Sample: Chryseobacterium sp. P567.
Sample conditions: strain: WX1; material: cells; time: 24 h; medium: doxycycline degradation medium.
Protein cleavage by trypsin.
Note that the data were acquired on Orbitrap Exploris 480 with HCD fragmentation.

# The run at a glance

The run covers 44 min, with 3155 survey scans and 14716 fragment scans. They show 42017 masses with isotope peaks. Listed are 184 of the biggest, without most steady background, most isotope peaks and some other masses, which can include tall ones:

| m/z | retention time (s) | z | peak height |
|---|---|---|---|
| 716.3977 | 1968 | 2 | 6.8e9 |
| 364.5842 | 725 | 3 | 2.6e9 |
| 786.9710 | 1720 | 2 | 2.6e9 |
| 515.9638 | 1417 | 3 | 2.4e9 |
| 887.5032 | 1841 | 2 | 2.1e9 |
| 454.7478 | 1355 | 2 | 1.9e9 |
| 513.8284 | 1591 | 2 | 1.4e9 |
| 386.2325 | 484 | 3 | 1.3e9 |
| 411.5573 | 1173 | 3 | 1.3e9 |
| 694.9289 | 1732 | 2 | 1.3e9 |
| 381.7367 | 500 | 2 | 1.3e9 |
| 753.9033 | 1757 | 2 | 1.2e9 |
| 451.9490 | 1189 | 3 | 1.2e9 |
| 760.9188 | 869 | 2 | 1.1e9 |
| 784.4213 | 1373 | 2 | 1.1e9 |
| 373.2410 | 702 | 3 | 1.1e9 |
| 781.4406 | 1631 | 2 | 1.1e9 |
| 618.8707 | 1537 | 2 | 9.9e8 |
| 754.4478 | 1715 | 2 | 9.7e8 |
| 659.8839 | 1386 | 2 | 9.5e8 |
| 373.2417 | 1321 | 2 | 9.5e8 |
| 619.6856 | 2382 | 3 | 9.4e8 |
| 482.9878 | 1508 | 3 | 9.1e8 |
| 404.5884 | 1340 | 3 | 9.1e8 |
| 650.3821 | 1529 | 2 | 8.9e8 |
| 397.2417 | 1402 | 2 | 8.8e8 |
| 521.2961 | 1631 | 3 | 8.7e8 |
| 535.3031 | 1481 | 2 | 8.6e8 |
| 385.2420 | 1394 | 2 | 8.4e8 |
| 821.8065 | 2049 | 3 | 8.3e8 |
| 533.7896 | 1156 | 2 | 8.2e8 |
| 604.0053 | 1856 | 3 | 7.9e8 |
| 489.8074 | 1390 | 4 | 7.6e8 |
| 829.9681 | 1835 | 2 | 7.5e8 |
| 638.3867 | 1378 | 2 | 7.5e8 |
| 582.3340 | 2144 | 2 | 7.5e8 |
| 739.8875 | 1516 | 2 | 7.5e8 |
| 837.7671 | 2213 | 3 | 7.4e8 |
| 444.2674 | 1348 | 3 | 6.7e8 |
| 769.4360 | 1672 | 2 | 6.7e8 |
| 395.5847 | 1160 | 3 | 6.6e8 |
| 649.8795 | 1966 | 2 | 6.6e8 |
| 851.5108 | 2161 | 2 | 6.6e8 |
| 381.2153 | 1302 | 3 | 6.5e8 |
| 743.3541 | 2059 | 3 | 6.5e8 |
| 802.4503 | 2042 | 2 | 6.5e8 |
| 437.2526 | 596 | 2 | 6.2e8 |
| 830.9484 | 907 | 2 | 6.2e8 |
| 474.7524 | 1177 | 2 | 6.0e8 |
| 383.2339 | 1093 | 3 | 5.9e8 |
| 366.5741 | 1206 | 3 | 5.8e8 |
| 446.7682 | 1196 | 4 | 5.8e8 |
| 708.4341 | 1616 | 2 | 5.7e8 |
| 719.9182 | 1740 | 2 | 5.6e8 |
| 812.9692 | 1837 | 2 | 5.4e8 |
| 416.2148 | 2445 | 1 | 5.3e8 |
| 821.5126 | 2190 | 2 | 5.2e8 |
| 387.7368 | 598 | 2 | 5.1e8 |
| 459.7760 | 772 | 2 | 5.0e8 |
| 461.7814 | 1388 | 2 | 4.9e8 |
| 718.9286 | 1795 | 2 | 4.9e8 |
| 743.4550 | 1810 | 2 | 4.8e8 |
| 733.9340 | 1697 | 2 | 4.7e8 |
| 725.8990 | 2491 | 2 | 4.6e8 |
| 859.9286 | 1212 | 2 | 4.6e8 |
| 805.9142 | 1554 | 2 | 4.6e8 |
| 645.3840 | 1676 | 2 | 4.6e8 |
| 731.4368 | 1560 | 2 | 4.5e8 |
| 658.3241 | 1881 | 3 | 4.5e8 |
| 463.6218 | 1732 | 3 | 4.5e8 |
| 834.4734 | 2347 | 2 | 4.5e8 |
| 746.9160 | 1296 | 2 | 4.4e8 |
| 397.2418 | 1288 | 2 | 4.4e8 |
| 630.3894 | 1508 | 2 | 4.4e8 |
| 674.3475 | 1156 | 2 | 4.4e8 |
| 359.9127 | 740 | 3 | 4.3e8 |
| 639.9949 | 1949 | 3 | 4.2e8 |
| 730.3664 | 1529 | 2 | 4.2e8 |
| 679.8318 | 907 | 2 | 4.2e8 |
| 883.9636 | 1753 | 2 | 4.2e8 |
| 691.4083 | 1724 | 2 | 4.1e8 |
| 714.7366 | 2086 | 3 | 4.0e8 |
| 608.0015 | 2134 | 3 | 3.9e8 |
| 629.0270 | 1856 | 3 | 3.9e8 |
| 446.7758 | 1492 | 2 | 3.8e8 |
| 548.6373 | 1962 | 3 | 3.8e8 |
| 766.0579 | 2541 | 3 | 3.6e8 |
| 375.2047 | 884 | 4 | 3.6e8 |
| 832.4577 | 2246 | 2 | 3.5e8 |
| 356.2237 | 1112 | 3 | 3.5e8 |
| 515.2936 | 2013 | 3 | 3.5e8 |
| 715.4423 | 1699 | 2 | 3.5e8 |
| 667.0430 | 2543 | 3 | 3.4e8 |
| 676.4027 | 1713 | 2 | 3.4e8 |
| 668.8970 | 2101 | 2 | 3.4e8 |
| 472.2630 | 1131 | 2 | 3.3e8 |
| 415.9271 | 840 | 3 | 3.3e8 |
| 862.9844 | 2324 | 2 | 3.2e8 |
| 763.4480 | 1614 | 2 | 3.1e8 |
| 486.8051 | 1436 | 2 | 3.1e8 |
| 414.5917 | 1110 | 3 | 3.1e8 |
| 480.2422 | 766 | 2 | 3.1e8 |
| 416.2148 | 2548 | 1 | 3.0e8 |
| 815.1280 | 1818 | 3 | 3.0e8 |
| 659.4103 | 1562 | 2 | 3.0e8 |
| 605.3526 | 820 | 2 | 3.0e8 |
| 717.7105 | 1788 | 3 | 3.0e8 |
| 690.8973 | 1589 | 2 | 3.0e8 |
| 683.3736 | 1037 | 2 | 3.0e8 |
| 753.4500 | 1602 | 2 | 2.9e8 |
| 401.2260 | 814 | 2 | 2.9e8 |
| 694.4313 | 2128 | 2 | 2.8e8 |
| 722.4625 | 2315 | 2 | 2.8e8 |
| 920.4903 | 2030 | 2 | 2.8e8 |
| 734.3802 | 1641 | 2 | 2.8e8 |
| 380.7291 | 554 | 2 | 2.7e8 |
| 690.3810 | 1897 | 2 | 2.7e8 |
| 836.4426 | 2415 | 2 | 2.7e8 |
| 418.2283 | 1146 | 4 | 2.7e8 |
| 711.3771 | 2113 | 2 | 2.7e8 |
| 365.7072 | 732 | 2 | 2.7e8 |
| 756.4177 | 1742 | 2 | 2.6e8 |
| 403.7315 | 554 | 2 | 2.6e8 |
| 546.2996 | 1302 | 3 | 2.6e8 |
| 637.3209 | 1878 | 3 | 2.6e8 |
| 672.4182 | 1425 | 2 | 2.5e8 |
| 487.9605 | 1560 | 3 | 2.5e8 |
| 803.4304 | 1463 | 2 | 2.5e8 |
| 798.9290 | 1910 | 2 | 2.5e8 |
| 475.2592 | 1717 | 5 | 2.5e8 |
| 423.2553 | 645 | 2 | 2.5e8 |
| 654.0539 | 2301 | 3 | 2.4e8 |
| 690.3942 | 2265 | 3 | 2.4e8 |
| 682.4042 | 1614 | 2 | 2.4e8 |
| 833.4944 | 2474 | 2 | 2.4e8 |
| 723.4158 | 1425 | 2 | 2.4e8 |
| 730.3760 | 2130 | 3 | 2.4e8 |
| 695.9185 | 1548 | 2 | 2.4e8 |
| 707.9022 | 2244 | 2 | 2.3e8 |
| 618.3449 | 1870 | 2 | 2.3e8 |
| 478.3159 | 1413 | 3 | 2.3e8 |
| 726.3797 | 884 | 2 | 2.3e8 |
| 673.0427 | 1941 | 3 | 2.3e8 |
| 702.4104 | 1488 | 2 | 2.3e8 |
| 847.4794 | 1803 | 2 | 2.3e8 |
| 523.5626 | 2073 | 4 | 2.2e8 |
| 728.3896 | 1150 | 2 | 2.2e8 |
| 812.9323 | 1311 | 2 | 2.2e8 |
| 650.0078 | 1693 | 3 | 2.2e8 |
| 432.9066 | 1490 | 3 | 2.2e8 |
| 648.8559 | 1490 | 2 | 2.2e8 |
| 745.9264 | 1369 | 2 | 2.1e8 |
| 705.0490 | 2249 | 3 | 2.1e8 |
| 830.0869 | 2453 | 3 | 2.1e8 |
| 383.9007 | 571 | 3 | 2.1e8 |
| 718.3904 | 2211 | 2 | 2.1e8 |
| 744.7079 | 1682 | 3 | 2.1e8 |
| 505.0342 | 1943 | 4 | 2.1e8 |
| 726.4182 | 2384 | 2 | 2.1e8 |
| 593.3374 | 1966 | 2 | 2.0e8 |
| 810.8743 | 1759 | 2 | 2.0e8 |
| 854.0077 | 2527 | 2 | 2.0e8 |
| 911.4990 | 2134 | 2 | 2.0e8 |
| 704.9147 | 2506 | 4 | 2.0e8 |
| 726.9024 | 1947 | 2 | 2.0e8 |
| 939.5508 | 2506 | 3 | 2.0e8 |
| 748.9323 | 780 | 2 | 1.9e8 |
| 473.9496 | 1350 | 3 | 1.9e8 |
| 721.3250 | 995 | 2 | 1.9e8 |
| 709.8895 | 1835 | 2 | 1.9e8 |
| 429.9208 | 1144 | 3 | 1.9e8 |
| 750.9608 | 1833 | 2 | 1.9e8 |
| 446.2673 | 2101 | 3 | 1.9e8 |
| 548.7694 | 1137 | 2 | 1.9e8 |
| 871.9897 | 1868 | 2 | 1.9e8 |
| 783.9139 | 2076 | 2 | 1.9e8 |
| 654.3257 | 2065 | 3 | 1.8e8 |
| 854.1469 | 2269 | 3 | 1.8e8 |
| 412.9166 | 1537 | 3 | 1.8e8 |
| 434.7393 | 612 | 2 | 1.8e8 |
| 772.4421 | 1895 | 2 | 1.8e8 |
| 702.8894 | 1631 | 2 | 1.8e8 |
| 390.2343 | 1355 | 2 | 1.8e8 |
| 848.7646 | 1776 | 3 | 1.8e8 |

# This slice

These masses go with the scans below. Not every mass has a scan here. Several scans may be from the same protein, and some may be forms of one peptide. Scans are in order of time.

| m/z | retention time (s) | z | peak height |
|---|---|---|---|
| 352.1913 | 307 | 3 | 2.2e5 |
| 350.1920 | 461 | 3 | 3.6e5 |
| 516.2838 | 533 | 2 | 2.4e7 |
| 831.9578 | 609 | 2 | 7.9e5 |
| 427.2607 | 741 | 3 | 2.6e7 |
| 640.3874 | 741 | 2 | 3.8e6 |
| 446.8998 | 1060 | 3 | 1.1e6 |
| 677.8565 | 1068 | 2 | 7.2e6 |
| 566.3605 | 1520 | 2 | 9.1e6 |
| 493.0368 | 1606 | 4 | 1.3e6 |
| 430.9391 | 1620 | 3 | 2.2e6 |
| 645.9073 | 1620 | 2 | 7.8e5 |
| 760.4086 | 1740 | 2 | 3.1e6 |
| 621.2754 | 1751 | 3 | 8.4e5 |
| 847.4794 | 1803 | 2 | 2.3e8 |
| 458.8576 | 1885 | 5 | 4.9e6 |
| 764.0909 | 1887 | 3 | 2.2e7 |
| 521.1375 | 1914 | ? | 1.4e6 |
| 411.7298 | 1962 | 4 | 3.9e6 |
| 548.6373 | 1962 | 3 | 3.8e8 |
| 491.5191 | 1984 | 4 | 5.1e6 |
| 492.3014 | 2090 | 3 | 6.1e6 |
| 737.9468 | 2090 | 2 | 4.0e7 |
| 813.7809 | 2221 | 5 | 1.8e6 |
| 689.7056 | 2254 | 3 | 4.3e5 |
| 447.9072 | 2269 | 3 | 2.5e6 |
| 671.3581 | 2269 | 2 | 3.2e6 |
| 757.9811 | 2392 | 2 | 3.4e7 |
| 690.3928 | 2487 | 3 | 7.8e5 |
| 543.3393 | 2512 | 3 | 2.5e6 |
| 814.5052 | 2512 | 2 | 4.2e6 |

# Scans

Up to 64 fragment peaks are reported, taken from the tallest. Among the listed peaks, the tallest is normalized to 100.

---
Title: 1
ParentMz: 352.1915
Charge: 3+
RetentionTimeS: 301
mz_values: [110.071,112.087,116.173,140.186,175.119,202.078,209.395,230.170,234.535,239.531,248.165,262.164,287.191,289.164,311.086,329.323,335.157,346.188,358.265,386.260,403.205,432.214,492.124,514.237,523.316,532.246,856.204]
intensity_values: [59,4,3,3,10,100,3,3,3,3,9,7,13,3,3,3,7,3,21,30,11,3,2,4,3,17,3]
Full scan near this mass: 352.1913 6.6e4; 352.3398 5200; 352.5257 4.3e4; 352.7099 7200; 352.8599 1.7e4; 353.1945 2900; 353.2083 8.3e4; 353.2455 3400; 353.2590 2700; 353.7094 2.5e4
Proposed peptides:
#1 (tmt)-GVHENNR	95%
From: Glycosyltransferase family 2 protein (EG352_16600, A0AAD0YXR3, Chryseobacterium indologenes)
Peak annotations:
Imm-H	110.071
Imm-R-NH3	112.087
y1	175.119
tag ion	230.170
b3²⁺	262.164
b1	287.191
y2	289.164
y5²⁺	335.157
prec-H2O³⁺	346.188
a2	358.265
b2	386.260
y3	403.205
b6-NH3²⁺	432.214
y4-H2O	514.237
b3	523.316
y4	532.246

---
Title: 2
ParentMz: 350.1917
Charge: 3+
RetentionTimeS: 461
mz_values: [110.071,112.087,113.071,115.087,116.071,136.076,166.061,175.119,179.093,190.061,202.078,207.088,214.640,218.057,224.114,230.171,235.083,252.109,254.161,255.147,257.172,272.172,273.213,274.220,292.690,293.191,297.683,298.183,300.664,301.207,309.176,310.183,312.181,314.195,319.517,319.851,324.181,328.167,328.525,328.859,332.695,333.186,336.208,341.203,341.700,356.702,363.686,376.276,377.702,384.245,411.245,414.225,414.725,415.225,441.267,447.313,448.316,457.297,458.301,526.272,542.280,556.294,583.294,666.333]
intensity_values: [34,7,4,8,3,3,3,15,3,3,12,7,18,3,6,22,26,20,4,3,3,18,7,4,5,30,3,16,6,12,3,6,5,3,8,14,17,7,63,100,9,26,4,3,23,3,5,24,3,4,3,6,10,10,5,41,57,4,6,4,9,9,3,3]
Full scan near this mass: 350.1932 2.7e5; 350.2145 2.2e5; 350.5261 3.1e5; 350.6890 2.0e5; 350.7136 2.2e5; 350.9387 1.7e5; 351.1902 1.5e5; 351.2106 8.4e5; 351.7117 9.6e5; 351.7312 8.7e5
Proposed peptides:
#1 (tmt)-AM(ox)GDRPR as its M+1 isotope	85%
#2 something unlisted	15%
From: Oleate hydratase (EU348_03940, A0A411DJC5, Chryseobacterium indologenes)
Peak annotations:
Imm-R-NH3	112.087
y1	175.119
y3²⁺	214.640
tag ion	230.171
y2-H2O	254.161
y2-NH3	255.147
y2	272.172
a1	273.213
y5²⁺	300.664
b1	301.207
prec-CH4SO³⁺	328.525
prec-CH4SO³⁺+i	328.859
b2-CH4SO	384.245
y3-NH3	411.245
b3-CH4SO	441.267
y4-NH3	526.272
b4-CH4SO	556.294
y5-NH3	583.294

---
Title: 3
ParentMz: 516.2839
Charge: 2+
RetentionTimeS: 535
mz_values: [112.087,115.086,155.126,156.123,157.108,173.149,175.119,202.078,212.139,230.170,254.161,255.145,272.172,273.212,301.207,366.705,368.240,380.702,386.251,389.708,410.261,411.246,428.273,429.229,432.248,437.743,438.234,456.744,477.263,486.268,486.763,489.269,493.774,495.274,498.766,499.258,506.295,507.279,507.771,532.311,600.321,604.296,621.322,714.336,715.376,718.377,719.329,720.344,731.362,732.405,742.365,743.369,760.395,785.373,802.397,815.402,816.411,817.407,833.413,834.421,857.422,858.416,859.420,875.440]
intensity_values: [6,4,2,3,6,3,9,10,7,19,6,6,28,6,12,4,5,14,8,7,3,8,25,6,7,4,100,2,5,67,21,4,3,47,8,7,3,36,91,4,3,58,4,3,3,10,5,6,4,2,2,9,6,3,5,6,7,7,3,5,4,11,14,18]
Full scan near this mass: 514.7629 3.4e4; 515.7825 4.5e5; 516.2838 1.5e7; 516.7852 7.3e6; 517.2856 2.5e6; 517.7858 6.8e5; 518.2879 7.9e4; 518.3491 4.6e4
Proposed peptides:
#1 (tmt)-AMGDRPR	98%
From: Oleate hydratase (EU348_03940, A0A411DJC5, Chryseobacterium indologenes)
Peak annotations:
Imm-R-NH3	112.087
y1-H2O	157.108
y1	175.119
tag ion	230.170
y2-H2O	254.161
y2-NH3	255.145
y2	272.172
a1	273.212
b1	301.207
b5²⁺	380.702
y3-H2O	410.261
y3-NH3	411.246
y3	428.273
b6²⁺	429.229
b2	432.248
b3	489.269
prec-H2O²⁺	507.279
prec-NH3²⁺	507.771
y5	600.321
b4	604.296
y6-NH3	714.336
y6	731.362
a5	732.405
b5-NH3	743.369
b5	760.395

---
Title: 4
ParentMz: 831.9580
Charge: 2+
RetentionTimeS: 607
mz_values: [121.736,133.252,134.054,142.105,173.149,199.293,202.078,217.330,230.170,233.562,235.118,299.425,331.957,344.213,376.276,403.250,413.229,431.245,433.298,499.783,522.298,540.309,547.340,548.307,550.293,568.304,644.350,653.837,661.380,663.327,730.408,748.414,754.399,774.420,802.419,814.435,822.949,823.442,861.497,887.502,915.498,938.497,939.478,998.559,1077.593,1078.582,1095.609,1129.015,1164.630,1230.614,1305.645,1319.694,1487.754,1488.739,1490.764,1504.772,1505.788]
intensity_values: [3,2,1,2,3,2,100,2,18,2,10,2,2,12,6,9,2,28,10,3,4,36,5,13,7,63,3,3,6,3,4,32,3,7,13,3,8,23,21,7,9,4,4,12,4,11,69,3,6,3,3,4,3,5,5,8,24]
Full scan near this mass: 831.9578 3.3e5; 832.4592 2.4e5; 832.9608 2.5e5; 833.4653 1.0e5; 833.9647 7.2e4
Proposed peptides:
#1 (tmt)-NSHPHLSNNGK(tmt)	99%
From: Glutamine--fructose-6-phosphate aminotransferase [isomerizing] (glmS, A0A411DPV4, Chryseobacterium indologenes)
Peak annotations:
tag ion	230.170
int. HP	235.118
b1	344.213
y1	376.276
a2	403.250
b2	431.245
y2	433.298
y7²⁺	499.783
a3	540.309
y3	547.340
y8²⁺	548.307
b3-H2O	550.293
b3	568.304
y4-NH3	644.350
y4	661.380
y5-H2O	730.408
y5	748.414
a5	774.420
b5	802.419
prec-H2O²⁺	822.949
prec-NH3²⁺	823.442
y6	861.497
a6	887.502
b6	915.498
y7	998.559
y8-H2O	1077.593
y8-NH3	1078.582
y8	1095.609
b9	1230.614
y10	1319.694

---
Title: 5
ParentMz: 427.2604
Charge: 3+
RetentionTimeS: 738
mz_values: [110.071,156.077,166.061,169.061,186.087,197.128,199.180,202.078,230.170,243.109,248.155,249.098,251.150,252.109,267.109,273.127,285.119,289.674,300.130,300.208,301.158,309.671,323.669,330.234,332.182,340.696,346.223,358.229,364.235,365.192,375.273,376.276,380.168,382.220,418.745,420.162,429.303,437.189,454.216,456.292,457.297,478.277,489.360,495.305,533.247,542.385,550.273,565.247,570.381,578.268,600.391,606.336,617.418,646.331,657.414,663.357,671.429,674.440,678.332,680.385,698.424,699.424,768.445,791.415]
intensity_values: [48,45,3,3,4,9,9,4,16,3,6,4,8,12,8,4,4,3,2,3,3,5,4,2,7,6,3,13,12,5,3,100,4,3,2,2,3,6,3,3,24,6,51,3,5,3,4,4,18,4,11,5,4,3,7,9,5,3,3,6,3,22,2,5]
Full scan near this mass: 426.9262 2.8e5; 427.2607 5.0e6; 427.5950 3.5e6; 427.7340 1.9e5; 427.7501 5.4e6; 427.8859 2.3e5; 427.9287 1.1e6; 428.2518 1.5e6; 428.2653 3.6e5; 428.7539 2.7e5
Proposed peptides:
#1 LIHNQGQIK(tmt)	99%
From: Oleate hydratase (EU348_03940, A0A411DJC5, Chryseobacterium indologenes)
Peak annotations:
Imm-H	110.071
int. QG	186.087
a2	199.180
tag ion	230.170
int. NQ	243.109
int. IH	251.150
int. HN	252.109
int. NQG	300.130
b6-NH3²⁺	323.669
b6²⁺	332.182
b3-H2O	346.223
b3	364.235
int. IHN	365.192
y1	376.276
int. HNQ	380.168
int. HNQG	437.189
b4	478.277
y2	489.360
y3-NH3	600.391
b5	606.336
y3	617.418
b6-NH3	646.331
y4-NH3	657.414
b6	663.357
y4	674.440
b7	791.415

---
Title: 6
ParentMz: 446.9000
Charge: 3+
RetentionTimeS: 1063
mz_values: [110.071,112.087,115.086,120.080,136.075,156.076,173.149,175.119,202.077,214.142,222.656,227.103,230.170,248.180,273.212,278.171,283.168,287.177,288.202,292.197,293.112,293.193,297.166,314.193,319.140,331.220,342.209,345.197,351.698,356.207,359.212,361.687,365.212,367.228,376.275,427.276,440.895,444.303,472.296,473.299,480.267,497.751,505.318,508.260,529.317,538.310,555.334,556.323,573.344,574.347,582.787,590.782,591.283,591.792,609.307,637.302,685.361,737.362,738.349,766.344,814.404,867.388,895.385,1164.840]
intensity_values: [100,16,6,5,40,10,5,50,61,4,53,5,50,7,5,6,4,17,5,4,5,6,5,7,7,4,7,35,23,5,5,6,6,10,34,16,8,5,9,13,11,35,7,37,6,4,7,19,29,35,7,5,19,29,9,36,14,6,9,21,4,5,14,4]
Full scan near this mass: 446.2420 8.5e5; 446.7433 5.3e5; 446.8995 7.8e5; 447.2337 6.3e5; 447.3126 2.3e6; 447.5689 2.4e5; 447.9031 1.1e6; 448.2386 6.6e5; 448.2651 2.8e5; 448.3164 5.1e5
Proposed peptides:
#1 (tmt)-DYEEELRR	99%
From: Endoribonuclease YbeY (ybeY, A0A411DS27, Chryseobacterium indologenes)
Peak annotations:
Imm-R-NH3	112.087
Imm-Y	136.075
y1	175.119
y3-NH3²⁺	214.142
y3²⁺	222.656
tag ion	230.170
y4-H2O²⁺	278.171
y4²⁺	287.177
int. YE	293.112
y2-NH3	314.193
y2	331.220
b1	345.197
y5²⁺	351.698
y3-NH3	427.276
prec-H2O³⁺	440.895
y3	444.303
a2	480.267
y7²⁺	497.751
b2	508.260
y4-H2O	555.334
y4-NH3	556.323
y4	573.344
b7²⁺	582.787
a3	609.307
b3	637.302
y5-NH3	685.361
a4	738.349
b4	766.344
y6-NH3	814.404
a5	867.388
b5	895.385

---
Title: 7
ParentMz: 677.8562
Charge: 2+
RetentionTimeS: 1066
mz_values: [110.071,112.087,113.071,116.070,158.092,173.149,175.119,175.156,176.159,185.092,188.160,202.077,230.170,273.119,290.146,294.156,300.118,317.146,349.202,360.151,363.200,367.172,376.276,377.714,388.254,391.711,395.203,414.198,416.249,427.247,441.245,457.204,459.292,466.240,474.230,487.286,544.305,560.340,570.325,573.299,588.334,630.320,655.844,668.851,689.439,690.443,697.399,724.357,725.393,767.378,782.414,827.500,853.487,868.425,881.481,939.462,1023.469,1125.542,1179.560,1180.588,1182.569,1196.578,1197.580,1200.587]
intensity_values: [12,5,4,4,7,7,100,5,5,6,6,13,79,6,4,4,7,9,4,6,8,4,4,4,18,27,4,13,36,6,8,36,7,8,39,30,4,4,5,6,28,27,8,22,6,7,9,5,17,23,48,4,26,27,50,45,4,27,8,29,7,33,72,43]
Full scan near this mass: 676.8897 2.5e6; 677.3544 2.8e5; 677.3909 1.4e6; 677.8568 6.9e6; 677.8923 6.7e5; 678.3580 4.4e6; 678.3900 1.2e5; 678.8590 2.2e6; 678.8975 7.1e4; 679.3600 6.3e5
Proposed peptides:
#1 (tmt)-WATHGVPSDR	99%
From: Glutamine--fructose-6-phosphate aminotransferase [isomerizing] (glmS, A0A411DPV4, Chryseobacterium indologenes)
Peak annotations:
Imm-H	110.071
Imm-R-NH3	112.087
y1-NH3	158.092
y1	175.119
int. PS	185.092
tag ion	230.170
y2-NH3	273.119
y2	290.146
int. HGV	294.156
int. PSD	300.118
y3-NH3	360.151
int. ATHG	367.172
a1	388.254
b5²⁺	391.711
int. THGV	395.203
b1	416.249
b6²⁺	441.245
y4-NH3	457.204
a2	459.292
y4	474.230
b2	487.286
a3	560.340
b3-H2O	570.325
y5	573.299
b3	588.334
y6	630.320
prec-H2O²⁺	668.851
a4	697.399
b4	725.393
y7	767.378
b5	782.414
a6	853.487
y8	868.425
b6	881.481
y9	939.462
b9	1180.588

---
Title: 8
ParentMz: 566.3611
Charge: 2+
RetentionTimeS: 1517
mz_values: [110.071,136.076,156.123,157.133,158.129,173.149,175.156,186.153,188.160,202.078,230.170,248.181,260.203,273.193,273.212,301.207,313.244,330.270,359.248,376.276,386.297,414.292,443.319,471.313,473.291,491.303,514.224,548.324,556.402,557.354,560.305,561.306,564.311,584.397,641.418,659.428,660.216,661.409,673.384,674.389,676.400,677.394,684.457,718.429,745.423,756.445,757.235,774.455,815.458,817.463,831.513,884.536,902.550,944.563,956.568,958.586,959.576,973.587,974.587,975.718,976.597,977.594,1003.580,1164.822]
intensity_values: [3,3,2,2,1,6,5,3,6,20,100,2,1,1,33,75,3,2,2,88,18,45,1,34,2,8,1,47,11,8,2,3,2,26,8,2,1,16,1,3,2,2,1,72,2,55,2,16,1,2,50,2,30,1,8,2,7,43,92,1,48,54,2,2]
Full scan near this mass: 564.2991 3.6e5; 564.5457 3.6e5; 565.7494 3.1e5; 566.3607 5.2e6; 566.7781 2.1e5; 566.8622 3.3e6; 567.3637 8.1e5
Proposed peptides:
#1 (tmt)-AIGIGDK(tmt)	99%
From: Glutamine--fructose-6-phosphate aminotransferase [isomerizing] (glmS, A0A411DPV4, Chryseobacterium indologenes)
Peak annotations:
tag ion	230.170
a1	273.212
b1	301.207
y1-NH3	359.248
y1	376.276
a2	386.297
b2	414.292
a3	443.319
b3	471.313
y2-H2O	473.291
y2	491.303
y3	548.324
a4	556.402
prec-H2O²⁺	557.354
b4	584.397
b5	641.418
y4	661.409
y5	718.429
b6	756.445
y6	831.513

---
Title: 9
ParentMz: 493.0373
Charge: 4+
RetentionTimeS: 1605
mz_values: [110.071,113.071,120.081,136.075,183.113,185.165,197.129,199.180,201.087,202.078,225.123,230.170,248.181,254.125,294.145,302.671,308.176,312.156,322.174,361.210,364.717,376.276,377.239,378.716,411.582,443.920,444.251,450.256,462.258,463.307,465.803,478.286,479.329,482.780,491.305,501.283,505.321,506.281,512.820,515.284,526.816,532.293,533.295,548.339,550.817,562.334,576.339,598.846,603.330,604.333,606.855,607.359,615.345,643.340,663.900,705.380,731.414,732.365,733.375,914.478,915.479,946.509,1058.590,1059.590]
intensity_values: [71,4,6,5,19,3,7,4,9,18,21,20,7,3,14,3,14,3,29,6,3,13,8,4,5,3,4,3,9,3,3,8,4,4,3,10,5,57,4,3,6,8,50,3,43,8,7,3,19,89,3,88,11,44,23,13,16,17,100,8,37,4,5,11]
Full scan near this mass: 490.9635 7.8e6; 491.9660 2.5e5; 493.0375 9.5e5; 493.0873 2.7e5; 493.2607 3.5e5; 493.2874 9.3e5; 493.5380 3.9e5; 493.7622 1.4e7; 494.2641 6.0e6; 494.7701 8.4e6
Proposed peptides:
#1 (tmt)-FEHILVNRPEEK(tmt)	99%
From: Oleate hydratase (EU348_03940, A0A411DJC5, Chryseobacterium indologenes)
Peak annotations:
Imm-H	110.071
Imm-F	120.081
tag ion	230.170
b3²⁺	322.174
y1	376.276
b1	377.239
b4²⁺	378.716
a2	478.286
y6²⁺	501.283
y2	505.321
b2	506.281
b7-NH3²⁺	533.295
y7²⁺	550.817
y8-NH3²⁺	598.846
y8²⁺	607.359
a3	615.345
b3	643.340
y9²⁺	663.900
y4	731.414

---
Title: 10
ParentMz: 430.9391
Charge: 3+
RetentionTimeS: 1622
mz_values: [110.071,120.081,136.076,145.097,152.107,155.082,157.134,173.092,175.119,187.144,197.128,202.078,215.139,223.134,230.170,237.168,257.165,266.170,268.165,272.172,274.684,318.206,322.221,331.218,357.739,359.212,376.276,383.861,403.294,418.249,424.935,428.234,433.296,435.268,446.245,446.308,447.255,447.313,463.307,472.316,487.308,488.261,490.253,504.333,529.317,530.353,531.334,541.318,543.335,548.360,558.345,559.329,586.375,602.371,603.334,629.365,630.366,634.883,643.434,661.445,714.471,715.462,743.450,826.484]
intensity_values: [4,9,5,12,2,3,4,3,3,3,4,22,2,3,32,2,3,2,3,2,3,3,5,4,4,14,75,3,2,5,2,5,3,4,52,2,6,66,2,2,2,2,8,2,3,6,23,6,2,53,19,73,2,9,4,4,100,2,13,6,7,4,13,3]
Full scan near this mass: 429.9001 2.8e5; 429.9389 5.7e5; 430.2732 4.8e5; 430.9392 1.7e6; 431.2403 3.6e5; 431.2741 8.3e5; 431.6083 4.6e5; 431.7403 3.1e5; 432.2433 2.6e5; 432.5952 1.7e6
Proposed peptides:
#1 (tmt)-ESIALTAK(tmt)	99%
From: Hydrolase Nlp/P60 (EU348_01870, A0A411DHW9, Chryseobacterium indologenes)
Peak annotations:
int. TA-CO	145.097
int. TA-H2O	155.082
int. TA	173.092
int. LT-CO	187.144
int. LT-H2O	197.128
int. LT	215.139
tag ion	230.170
y3-NH3²⁺	266.170
y3²⁺	274.684
y4-H2O²⁺	322.221
a1	331.218
y5-H2O²⁺	357.739
b1	359.212
y1	376.276
a2	418.249
prec-H2O³⁺	424.935
b2-H2O	428.234
b2	446.245
y2	447.313
y3-H2O	530.353
a3	531.334
b3-H2O	541.318
y3	548.360
b3	559.329
a4	602.371
b4	630.366
y4-H2O	643.434
y4	661.445
y5-H2O	714.471
y5-NH3	715.462
b5	743.450
b6-H2O	826.484

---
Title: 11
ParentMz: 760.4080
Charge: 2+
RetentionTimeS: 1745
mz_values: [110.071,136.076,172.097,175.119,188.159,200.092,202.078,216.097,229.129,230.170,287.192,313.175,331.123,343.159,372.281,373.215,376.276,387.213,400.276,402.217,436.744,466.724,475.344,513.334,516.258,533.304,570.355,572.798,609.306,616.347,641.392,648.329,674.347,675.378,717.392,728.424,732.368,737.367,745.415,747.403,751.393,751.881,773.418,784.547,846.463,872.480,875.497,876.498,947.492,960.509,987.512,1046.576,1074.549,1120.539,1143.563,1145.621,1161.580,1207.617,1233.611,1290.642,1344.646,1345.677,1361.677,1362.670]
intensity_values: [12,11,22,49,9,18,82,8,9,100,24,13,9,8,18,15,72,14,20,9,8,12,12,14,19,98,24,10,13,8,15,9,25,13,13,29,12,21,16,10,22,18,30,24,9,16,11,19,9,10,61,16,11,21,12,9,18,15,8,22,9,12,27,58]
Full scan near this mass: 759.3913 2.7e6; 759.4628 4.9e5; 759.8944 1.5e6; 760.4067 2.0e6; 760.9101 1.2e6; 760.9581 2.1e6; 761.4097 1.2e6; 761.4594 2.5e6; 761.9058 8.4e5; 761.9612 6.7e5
Proposed peptides:
#1 (tmt)-GIC(cam)NVVDSSIAR	99%
From: Glutamine--fructose-6-phosphate aminotransferase [isomerizing] (glmS, A0A411DPV4, Chryseobacterium indologenes)
Peak annotations:
y1	175.119
y2-NH3	229.129
tag ion	230.170
b1	287.192
a2	372.281
b2	400.276
y5	533.304
y6	648.329
b4	674.347
y7	747.403
prec-H2O²⁺	751.393
b5	773.418
y8	846.463
b6	872.480
y9	960.509
b7	987.512
b8	1074.549
y10	1120.539
b9-H2O	1143.563
b9	1161.580
y11	1233.611
b11	1345.677

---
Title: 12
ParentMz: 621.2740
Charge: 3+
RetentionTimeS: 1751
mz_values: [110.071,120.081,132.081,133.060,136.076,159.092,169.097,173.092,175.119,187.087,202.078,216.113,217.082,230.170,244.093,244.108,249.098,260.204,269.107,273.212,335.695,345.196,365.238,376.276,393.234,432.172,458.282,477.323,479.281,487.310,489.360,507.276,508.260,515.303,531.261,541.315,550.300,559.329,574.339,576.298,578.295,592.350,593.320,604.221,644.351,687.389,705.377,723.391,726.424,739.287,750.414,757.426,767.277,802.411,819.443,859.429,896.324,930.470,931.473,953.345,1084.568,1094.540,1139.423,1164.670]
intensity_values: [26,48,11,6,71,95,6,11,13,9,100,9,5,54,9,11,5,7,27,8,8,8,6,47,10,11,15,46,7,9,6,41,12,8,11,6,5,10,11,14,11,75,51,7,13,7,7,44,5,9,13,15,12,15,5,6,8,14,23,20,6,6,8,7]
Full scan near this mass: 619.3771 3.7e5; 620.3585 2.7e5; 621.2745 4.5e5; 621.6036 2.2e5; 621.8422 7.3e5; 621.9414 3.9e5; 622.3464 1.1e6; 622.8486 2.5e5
Proposed peptides:
#1 MHYDGYEGWMDTK(tmt)	99%
From: Hydrolase Nlp/P60 (EU348_01870, A0A411DHW9, Chryseobacterium indologenes)
Peak annotations:
Imm-H	110.071
Imm-Y	136.076
Imm-W	159.092
int. GW-CO	216.113
int. DT	217.082
tag ion	230.170
int. GW	244.108
b2	269.107
y1	376.276
b3	432.172
y2	477.323
y3-H2O	574.339
y3	592.350
b5	604.221
y4-H2O	705.377
y4	723.391
a6	739.287
b6	767.277
b7	896.324
b8	953.345
b9	1139.423

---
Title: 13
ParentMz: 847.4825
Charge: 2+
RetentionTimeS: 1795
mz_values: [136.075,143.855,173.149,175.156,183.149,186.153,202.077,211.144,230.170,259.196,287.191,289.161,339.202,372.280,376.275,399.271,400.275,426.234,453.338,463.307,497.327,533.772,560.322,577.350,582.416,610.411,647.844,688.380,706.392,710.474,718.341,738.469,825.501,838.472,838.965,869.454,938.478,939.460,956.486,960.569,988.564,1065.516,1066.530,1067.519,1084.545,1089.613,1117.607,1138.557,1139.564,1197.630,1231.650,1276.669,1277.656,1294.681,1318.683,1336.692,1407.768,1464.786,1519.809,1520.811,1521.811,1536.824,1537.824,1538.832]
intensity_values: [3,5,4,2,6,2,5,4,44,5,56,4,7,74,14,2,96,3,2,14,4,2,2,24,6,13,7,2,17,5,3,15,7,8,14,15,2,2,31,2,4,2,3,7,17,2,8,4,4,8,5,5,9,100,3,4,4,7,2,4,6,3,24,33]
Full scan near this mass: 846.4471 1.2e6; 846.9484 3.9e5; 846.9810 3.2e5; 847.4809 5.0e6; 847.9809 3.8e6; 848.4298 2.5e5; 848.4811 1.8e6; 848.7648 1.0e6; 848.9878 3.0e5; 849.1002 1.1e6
Proposed peptides:
#1 (tmt)-GIPLQSYENSK(tmt)	99%
From: Oleate hydratase (EU348_03940, A0A411DJC5, Chryseobacterium indologenes)
Peak annotations:
Imm-Y	136.075
int. IP-CO	183.149
int. IP	211.144
tag ion	230.170
a1	259.196
b1	287.191
int. PLQ	339.202
a2	372.280
y1	376.275
b2	400.275
int. PLQS	426.234
y2	463.307
b3	497.327
y7-H2O²⁺	533.772
y3-NH3	560.322
y3	577.350
a4	582.416
b4	610.411
y9²⁺	647.844
y4-H2O	688.380
y4	706.392
a5	710.474
int. PLQSYE	718.341
b5	738.469
b6	825.501
prec-H2O²⁺	838.472
prec-NH3²⁺	838.965
y5	869.454
y6-H2O	938.478
y6-NH3	939.460
y6	956.486
a7	960.569
b7	988.564
y7-H2O	1066.530
y7-NH3	1067.519
y7	1084.545
a8	1089.613
b8	1117.607
y8	1197.630
b9	1231.650
y9-H2O	1276.669
y9-NH3	1277.656
y9	1294.681
b10	1318.683
y10	1407.768

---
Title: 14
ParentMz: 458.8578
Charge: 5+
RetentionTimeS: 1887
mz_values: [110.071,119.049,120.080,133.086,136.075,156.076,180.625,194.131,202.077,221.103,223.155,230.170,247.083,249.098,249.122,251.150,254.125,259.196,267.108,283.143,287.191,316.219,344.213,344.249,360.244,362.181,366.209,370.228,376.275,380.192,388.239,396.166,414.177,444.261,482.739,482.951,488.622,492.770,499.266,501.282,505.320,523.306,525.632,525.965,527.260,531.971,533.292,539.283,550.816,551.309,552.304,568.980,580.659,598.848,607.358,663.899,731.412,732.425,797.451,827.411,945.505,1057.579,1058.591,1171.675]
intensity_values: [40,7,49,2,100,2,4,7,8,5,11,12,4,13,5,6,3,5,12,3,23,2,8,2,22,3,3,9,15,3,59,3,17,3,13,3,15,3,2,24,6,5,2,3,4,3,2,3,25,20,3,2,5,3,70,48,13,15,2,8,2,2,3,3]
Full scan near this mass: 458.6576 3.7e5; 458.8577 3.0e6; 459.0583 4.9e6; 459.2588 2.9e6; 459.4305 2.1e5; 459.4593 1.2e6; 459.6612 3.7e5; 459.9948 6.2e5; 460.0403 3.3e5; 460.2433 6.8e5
Relative to scan 9, the neutral mass is about 321.13 Da heavier. Shared peaks include scan 9's y1, y2, y4, y6²⁺, y7²⁺, y8²⁺ and y9²⁺. Moved by the same mass, divided by the ion's charge: that scan's b2 to 827.411 (b5 here), b3²⁺ to 482.739 (b6²⁺ here), b4²⁺ to 539.283 (b7²⁺ here).
Proposed peptides:
#1 (tmt)-GTYFEHILVNRPEEK(tmt)	99%
From: Oleate hydratase (EU348_03940, A0A411DJC5, Chryseobacterium indologenes)
Peak annotations:
Imm-H	110.071
Imm-F	120.080
Imm-Y	136.075
int. HI-CO	223.155
tag ion	230.170
int. EH-H2O	249.098
int. HI	251.150
a1	259.196
int. EH	267.108
b1	287.191
a2	360.244
int. EHI-H2O	362.181
y4²⁺	366.209
b2-H2O	370.228
y1	376.275
int. EHI	380.192
b2	388.239
int. FEH-H2O	396.166
int. FEH	414.177
y5²⁺	444.261
b6²⁺	482.739
y10³⁺	488.622
y6-NH3²⁺	492.770
y6²⁺	501.282
y2	505.320
a3	523.306
int. FEHI	527.260
b3-H2O	533.292
b7²⁺	539.283
y7²⁺	550.816
y12³⁺	580.659
y8-NH3²⁺	598.848
y8²⁺	607.358
y9²⁺	663.899
y4	731.412
y10²⁺	732.425
b5	827.411

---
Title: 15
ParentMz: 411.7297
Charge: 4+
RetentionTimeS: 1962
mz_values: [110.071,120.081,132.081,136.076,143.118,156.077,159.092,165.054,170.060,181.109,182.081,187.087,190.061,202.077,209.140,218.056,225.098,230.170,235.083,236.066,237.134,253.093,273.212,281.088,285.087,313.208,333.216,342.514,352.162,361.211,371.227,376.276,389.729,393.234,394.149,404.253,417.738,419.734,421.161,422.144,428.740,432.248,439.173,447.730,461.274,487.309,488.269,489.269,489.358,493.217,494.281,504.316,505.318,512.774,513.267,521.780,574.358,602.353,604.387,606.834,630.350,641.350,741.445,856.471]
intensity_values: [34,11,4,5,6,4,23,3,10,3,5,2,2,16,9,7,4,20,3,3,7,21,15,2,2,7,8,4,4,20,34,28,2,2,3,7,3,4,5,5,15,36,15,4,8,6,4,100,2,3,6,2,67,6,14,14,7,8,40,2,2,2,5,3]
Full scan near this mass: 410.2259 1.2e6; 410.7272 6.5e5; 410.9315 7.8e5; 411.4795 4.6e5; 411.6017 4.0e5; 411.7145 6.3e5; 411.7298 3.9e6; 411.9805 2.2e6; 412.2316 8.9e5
Proposed peptides:
#1 (tmt)-MAGIWDHVEK(tmt)	99%
From: Glutamine--fructose-6-phosphate aminotransferase [isomerizing] (glmS, A0A411DPV4, Chryseobacterium indologenes)
Peak annotations:
Imm-H	110.071
Imm-W	159.092
int. HV-CO	209.140
int. DH-CO	225.098
tag ion	230.170
int. HV	237.134
int. DH	253.093
a1	333.216
int. DHV	352.162
b1	361.211
y4²⁺	371.227
y1	376.276
a2	404.253
y5-H2O²⁺	419.734
y5²⁺	428.740
b2	432.248
int. WDH	439.173
a3	461.274
y2-H2O	487.309
b3	489.269
y2	505.318
y6-H2O²⁺	512.774
y6-NH3²⁺	513.267
y6²⁺	521.780
a4	574.358
b4	602.353
y3	604.387
y8²⁺	606.834
y4	741.445
y5	856.471

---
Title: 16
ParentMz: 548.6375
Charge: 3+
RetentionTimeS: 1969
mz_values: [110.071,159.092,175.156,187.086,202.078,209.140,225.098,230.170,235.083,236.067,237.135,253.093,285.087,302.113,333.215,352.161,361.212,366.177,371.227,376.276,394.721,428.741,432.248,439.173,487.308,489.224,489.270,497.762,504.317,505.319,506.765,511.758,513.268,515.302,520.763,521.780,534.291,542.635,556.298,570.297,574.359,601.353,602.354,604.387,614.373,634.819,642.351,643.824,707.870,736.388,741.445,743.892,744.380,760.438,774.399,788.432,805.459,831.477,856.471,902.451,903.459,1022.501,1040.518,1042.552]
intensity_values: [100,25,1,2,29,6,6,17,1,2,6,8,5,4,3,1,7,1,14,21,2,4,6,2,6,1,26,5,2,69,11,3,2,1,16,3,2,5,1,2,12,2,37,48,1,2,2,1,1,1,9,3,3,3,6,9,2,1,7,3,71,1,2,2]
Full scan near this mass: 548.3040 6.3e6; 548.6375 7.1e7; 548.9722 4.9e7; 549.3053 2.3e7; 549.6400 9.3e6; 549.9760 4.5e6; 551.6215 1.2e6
Same neutral mass as scan 15, at another charge and at about the same time. The peaks in common include that scan's y1, y2, y3, y4, y4²⁺, y5, y5²⁺ and y6²⁺.
Proposed peptides:
#1 (tmt)-MAGIWDHVEK(tmt)	99%
From: Glutamine--fructose-6-phosphate aminotransferase [isomerizing] (glmS, A0A411DPV4, Chryseobacterium indologenes)
Peak annotations:
Imm-H	110.071
Imm-W	159.092
int. HV-CO	209.140
int. DH-CO	225.098
tag ion	230.170
int. HV	237.135
int. DH	253.093
int. WD	302.113
a1	333.215
int. DHV	352.161
b1	361.212
int. HVE	366.177
y4²⁺	371.227
y1	376.276
y5²⁺	428.741
b2	432.248
int. WDH	439.173
y2-H2O	487.308
b3	489.270
y2	505.319
b7-H2O²⁺	511.758
y6-NH3²⁺	513.268
b7²⁺	520.763
y6²⁺	521.780
prec-H2O³⁺	542.635
b8²⁺	570.297
a4	574.359
b4	602.354
y3	604.387
b9²⁺	634.819
y9²⁺	642.351
y4	741.445
a5	760.438
b5	788.432
y5	856.471
b6	903.459
b7-H2O	1022.501
b7	1040.518
y6	1042.552

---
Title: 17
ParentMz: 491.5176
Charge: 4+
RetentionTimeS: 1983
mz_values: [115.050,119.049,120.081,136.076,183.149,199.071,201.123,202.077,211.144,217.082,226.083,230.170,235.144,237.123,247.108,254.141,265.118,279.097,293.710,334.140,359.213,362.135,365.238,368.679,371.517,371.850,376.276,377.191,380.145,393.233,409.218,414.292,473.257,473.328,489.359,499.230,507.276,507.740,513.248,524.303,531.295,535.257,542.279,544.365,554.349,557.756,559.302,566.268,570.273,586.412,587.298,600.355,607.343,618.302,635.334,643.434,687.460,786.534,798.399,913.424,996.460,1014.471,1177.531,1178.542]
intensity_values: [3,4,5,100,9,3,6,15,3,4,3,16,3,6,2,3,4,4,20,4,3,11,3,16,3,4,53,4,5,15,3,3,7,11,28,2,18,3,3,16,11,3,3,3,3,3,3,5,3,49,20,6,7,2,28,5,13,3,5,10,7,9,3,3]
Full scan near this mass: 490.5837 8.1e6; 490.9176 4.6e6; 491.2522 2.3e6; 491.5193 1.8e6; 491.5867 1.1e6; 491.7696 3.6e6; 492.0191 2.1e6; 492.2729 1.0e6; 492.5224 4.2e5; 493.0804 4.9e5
Proposed peptides:
#1 (tmt)-YNQYDTYVTPLK(tmt)	99%
From: Oleate hydratase (EU348_03940, A0A411DJC5, Chryseobacterium indologenes)
Peak annotations:
Imm-Y	136.076
int. PL-CO	183.149
int. DT-H2O	199.071
int. VT	201.123
int. PL	211.144
int. DT	217.082
tag ion	230.170
int. TY-CO	237.123
int. TY-H2O	247.108
int. TY	265.118
int. YD	279.097
y3²⁺	293.710
int. YDT-H2O	362.135
a1	365.238
y1	376.276
int. YDT	380.145
b1	393.233
y2	489.359
b2	507.276
y3	586.412
a3	607.343
b3-NH3	618.302
b3	635.334
y4	687.460
y5	786.534
b4	798.399
b5	913.424
b6-H2O	996.460
b6	1014.471
b7	1177.531
b7+i	1178.542

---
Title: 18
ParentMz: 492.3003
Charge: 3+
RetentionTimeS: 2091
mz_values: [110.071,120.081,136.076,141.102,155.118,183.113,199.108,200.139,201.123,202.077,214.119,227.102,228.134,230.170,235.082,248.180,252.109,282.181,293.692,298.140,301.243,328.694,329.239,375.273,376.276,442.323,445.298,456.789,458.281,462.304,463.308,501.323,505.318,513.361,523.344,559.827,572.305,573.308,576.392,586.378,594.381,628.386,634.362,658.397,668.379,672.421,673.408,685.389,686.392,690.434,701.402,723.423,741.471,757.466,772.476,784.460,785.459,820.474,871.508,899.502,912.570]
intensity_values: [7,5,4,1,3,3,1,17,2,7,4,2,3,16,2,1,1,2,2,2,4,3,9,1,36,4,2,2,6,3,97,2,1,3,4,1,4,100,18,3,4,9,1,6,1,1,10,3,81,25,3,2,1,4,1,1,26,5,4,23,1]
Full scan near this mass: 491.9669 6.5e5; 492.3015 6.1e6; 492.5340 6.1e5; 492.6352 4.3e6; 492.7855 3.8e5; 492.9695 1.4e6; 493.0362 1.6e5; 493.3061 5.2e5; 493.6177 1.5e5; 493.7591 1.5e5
Proposed peptides:
#1 (tmt)-VEDLVNISK(tmt)	99%
From: Glutamine--fructose-6-phosphate aminotransferase [isomerizing] (glmS, A0A411DPV4, Chryseobacterium indologenes)
Peak annotations:
int. IS-H2O	183.113
int. NI-CO	200.139
int. IS	201.123
int. VN	214.119
int. NI	228.134
tag ion	230.170
a1	301.243
b1	329.239
y1	376.276
y2-H2O	445.298
b2	458.281
y2	463.308
b3	573.308
y3	576.392
a4	658.397
b4-H2O	668.379
y4-H2O	672.421
y4-NH3	673.408
b4	686.392
y4	690.434
a5	757.466
y5-NH3	772.476
b5	785.459
a6	871.508
b6	899.502

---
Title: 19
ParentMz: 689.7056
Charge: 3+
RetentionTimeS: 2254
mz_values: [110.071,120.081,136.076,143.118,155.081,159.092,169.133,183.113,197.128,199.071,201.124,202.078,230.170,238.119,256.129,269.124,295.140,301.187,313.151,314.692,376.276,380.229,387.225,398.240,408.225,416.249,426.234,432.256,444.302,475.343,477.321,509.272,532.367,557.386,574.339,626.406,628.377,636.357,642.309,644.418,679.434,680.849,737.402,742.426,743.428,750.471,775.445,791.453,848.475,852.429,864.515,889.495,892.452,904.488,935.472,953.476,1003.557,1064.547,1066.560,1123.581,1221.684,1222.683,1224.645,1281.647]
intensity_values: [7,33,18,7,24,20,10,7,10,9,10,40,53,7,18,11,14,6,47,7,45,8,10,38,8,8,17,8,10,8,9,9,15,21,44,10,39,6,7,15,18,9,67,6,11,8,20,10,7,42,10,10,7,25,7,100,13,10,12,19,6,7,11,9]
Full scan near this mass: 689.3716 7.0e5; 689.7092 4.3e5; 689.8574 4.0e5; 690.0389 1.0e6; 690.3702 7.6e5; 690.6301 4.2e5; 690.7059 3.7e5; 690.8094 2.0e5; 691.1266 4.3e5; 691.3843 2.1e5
Proposed peptides:
#1 (tmt)-TLLSM(ox)GSEVEFPVVASR	99%
From: Hydrolase Nlp/P60 (EU348_01870, A0A411DHW9, Chryseobacterium indologenes)
Peak annotations:
Imm-F	120.081
tag ion	230.170
y6²⁺	314.692
y4	432.256
b2	444.302
b3	557.386
b4-H2O	626.406
y6	628.377
b4	644.418
y7	775.445
b5	791.453
b6	848.475
y8	904.488
y9	1003.557
b8	1064.547

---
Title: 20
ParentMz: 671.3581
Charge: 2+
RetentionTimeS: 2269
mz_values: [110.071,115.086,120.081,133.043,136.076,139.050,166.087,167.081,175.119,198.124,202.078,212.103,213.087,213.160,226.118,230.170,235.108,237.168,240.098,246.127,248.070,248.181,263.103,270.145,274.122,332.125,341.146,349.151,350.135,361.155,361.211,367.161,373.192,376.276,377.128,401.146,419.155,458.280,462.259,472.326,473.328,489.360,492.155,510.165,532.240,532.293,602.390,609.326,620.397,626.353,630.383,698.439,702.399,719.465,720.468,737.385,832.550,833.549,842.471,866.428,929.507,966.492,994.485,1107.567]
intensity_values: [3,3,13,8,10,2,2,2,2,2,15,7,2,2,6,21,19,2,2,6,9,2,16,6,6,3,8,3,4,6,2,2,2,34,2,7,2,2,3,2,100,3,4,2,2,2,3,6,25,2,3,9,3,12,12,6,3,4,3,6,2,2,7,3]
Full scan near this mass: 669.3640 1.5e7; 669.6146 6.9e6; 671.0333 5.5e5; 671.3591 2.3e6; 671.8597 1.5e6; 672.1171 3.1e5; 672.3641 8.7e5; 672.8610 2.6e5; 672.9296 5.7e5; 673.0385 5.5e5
Proposed peptides:
#1 DFSC(cam)LVFPK(tmt)	99%
From: Oleate hydratase (EU348_03940, A0A411DJC5, Chryseobacterium indologenes)
Peak annotations:
Imm-F	120.081
Imm-C(cam)	133.043
int. LV	213.160
tag ion	230.170
a2	235.108
int. C(cam)L-CO	246.127
int. SC(cam)	248.070
b2	263.103
int. C(cam)L	274.122
b3-H2O	332.125
b3	350.135
int. SC(cam)L	361.155
int. C(cam)LV	373.192
y1	376.276
y2	473.328
b4-H2O	492.155
b4	510.165
y3-H2O	602.390
y3	620.397
y4	719.465
y5	832.550

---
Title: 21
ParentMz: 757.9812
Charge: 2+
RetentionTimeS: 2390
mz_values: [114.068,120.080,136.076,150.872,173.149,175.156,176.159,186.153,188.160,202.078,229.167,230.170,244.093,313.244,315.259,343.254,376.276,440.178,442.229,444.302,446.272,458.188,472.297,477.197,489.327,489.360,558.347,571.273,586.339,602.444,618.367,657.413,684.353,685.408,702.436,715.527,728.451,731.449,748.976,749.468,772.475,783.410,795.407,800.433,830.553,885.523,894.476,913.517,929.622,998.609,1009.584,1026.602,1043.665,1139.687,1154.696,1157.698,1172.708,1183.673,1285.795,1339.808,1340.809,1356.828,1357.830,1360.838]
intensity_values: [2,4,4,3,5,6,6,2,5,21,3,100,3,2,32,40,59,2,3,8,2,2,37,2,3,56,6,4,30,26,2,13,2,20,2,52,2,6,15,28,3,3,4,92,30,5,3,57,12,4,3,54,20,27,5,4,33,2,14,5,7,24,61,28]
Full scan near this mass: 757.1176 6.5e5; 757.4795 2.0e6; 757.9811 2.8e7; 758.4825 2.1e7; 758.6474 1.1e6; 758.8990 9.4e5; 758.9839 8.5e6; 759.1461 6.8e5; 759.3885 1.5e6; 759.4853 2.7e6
Proposed peptides:
#1 (tmt)-IENVDLILK(tmt)	99%
From: MarR family transcriptional regulator (AOB46_11060, A0A0N0ZWX0, Chryseobacterium indologenes)
Peak annotations:
tag ion	230.170
int. EN	244.093
a1	315.259
b1	343.254
y1	376.276
int. NVDL	442.229
a2	444.302
int. ENVD	458.188
b2	472.297
y2	489.360
a3	558.347
b3	586.339
y3	602.444
a4	657.413
b4	685.408
y4	715.527
prec-H2O²⁺	748.976
prec-NH3²⁺	749.468
b5-NH3	783.410
b5	800.433
y5	830.553
a6	885.523
b6	913.517
y6	929.622
a7	998.609
b7-NH3	1009.584
b7	1026.602
y7	1043.665
b8	1139.687
y8-H2O	1154.696
y8	1172.708

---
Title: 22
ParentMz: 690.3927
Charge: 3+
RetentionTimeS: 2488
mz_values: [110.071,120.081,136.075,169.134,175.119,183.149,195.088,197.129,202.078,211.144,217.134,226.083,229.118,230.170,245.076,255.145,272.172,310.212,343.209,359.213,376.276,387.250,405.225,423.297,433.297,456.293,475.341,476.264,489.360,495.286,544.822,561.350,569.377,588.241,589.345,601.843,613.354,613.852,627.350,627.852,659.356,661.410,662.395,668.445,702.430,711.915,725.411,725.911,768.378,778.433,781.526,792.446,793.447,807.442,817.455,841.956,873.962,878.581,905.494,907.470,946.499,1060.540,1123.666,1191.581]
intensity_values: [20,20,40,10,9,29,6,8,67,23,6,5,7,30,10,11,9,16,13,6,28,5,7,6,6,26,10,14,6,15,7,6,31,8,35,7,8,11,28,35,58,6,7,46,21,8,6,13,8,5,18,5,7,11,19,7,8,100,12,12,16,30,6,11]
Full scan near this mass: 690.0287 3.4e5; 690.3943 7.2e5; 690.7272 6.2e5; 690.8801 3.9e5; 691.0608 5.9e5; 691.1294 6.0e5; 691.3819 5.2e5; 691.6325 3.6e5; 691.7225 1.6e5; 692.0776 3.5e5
Proposed peptides:
#1 HGPIALIDENMPIVIIAPR	99%
From: Glutamine--fructose-6-phosphate aminotransferase [isomerizing] (glmS, A0A411DPV4, Chryseobacterium indologenes)
Peak annotations:
Imm-H	110.071
y1	175.119
int. PI-CO	183.149
b2	195.088
int. PI	211.144
int. ID	229.118
int. DE	245.076
y2-NH3	255.145
y2	272.172
int. PIV	310.212
y3	343.209
b4	405.225
int. PIVI	423.297
y4	456.293
b5	476.264
a6	561.350
y5	569.377
b6	589.345
y6	668.445
b7	702.430
y7	781.526
b15²⁺	807.442
b8	817.455
y8	878.581
b9	946.499
b10	1060.540
y10	1123.666
b11	1191.581

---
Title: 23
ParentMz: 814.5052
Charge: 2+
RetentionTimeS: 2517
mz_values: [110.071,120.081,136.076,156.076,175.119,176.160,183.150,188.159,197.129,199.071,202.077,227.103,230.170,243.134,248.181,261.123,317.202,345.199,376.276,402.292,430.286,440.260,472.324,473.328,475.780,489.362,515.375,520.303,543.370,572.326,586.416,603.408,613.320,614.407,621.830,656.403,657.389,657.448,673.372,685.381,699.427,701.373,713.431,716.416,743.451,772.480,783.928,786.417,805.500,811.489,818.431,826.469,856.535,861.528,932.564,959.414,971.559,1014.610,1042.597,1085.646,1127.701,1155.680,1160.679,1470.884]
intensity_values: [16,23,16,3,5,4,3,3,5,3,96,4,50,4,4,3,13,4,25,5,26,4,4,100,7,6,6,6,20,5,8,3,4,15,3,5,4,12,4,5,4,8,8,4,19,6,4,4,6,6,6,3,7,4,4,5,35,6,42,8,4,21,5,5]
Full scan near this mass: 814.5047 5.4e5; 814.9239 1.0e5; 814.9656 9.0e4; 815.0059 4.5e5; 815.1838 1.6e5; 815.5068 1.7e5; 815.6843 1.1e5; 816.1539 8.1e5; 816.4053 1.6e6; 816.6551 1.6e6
Proposed peptides:
#1 (tmt)-SLIAELDAIPK(tmt)	99%
From: Glutamine--fructose-6-phosphate aminotransferase [isomerizing] (glmS, A0A411DPV4, Chryseobacterium indologenes)
Peak annotations:
tag ion	230.170
int. EL	243.134
b1	317.202
y1	376.276
a2	402.292
b2	430.286
y2	473.328
a3	515.375
b3	543.370
y3	586.416
b4	614.407
y10²⁺	656.403
y4	657.448
b5	743.451
y5	772.480
prec-H2O²⁺	805.500
b6	856.535
b7	971.559
y7	1014.610
b8	1042.597
y8	1085.646
b9	1155.680

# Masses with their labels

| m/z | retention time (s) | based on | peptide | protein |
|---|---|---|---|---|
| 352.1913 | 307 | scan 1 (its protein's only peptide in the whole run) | (tmt)-GVHENNR | Glycosyltransferase family 2 protein (A0AAD0YXR3) (rests on one peptide) |
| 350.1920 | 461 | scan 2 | (tmt)-AM(ox)GDRPR as its M+1 isotope | Oleate hydratase (A0A411DJC5) |
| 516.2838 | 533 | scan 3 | (tmt)-AMGDRPR | Oleate hydratase (A0A411DJC5) |
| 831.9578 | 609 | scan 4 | (tmt)-NSHPHLSNNGK(tmt) | glmS |
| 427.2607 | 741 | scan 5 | LIHNQGQIK(tmt) | Oleate hydratase (A0A411DJC5) |
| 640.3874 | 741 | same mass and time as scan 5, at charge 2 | LIHNQGQIK(tmt) | Oleate hydratase (A0A411DJC5) |
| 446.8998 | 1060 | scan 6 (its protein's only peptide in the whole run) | (tmt)-DYEEELRR | ybeY (rests on one peptide) |
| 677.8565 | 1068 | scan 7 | (tmt)-WATHGVPSDR | glmS |
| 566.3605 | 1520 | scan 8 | (tmt)-AIGIGDK(tmt) | glmS |
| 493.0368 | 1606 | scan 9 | (tmt)-FEHILVNRPEEK(tmt) | Oleate hydratase (A0A411DJC5) |
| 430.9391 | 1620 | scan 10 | (tmt)-ESIALTAK(tmt) | Hydrolase Nlp/P60 (A0A411DHW9) |
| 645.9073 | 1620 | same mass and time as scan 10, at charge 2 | (tmt)-ESIALTAK(tmt) | Hydrolase Nlp/P60 (A0A411DHW9) |
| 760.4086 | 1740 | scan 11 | (tmt)-GIC(cam)NVVDSSIAR | glmS |
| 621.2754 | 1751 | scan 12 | MHYDGYEGWMDTK(tmt) | Hydrolase Nlp/P60 (A0A411DHW9) |
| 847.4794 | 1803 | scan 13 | (tmt)-GIPLQSYENSK(tmt) | Oleate hydratase (A0A411DJC5) |
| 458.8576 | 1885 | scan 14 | (tmt)-GTYFEHILVNRPEEK(tmt) | Oleate hydratase (A0A411DJC5) |
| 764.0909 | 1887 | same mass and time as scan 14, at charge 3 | (tmt)-GTYFEHILVNRPEEK(tmt) | Oleate hydratase (A0A411DJC5) |
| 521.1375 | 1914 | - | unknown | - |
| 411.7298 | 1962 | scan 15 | (tmt)-MAGIWDHVEK(tmt) | glmS |
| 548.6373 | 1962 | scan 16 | (tmt)-MAGIWDHVEK(tmt) | glmS |
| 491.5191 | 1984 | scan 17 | (tmt)-YNQYDTYVTPLK(tmt) | Oleate hydratase (A0A411DJC5) |
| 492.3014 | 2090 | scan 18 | (tmt)-VEDLVNISK(tmt) | glmS |
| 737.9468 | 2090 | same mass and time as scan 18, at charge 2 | (tmt)-VEDLVNISK(tmt) | glmS |
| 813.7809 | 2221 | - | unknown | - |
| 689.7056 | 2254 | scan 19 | (tmt)-TLLSM(ox)GSEVEFPVVASR | Hydrolase Nlp/P60 (A0A411DHW9) |
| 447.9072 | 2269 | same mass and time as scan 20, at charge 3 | DFSC(cam)LVFPK(tmt) | Oleate hydratase (A0A411DJC5) |
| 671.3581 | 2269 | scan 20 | DFSC(cam)LVFPK(tmt) | Oleate hydratase (A0A411DJC5) |
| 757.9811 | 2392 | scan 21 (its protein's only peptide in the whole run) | (tmt)-IENVDLILK(tmt) | MarR family transcriptional regulator (A0A0N0ZWX0) (rests on one peptide) |
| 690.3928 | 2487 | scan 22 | HGPIALIDENMPIVIIAPR | glmS |
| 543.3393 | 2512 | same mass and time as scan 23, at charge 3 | (tmt)-SLIAELDAIPK(tmt) | glmS |
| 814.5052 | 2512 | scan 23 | (tmt)-SLIAELDAIPK(tmt) | glmS |

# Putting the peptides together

- Scans 2, 3, 5, 9, 13, 14, 17 and 20: 7 peptides of Oleate hydratase (EU348_03940, A0A411DJC5, Chryseobacterium indologenes). These scans cover residues 54-64, 167-175, 254-274, 518-524 and 609-623 of its 642 residues.
- Scans 4, 7, 8, 11, 15, 16, 18, 22 and 23: 8 peptides of Glutamine--fructose-6-phosphate aminotransferase [isomerizing] (glmS, A0A411DPV4, Chryseobacterium indologenes). These scans cover residues 52-60, 75-95, 184-190, 287-296, 379-390, 440-450 and 513-531 of its 617 residues.
- Scans 10, 12 and 19: 3 peptides of Hydrolase Nlp/P60 (EU348_01870, A0A411DHW9, Chryseobacterium indologenes). These scans cover residues 47-59, 91-107 and 114-121 of its 238 residues.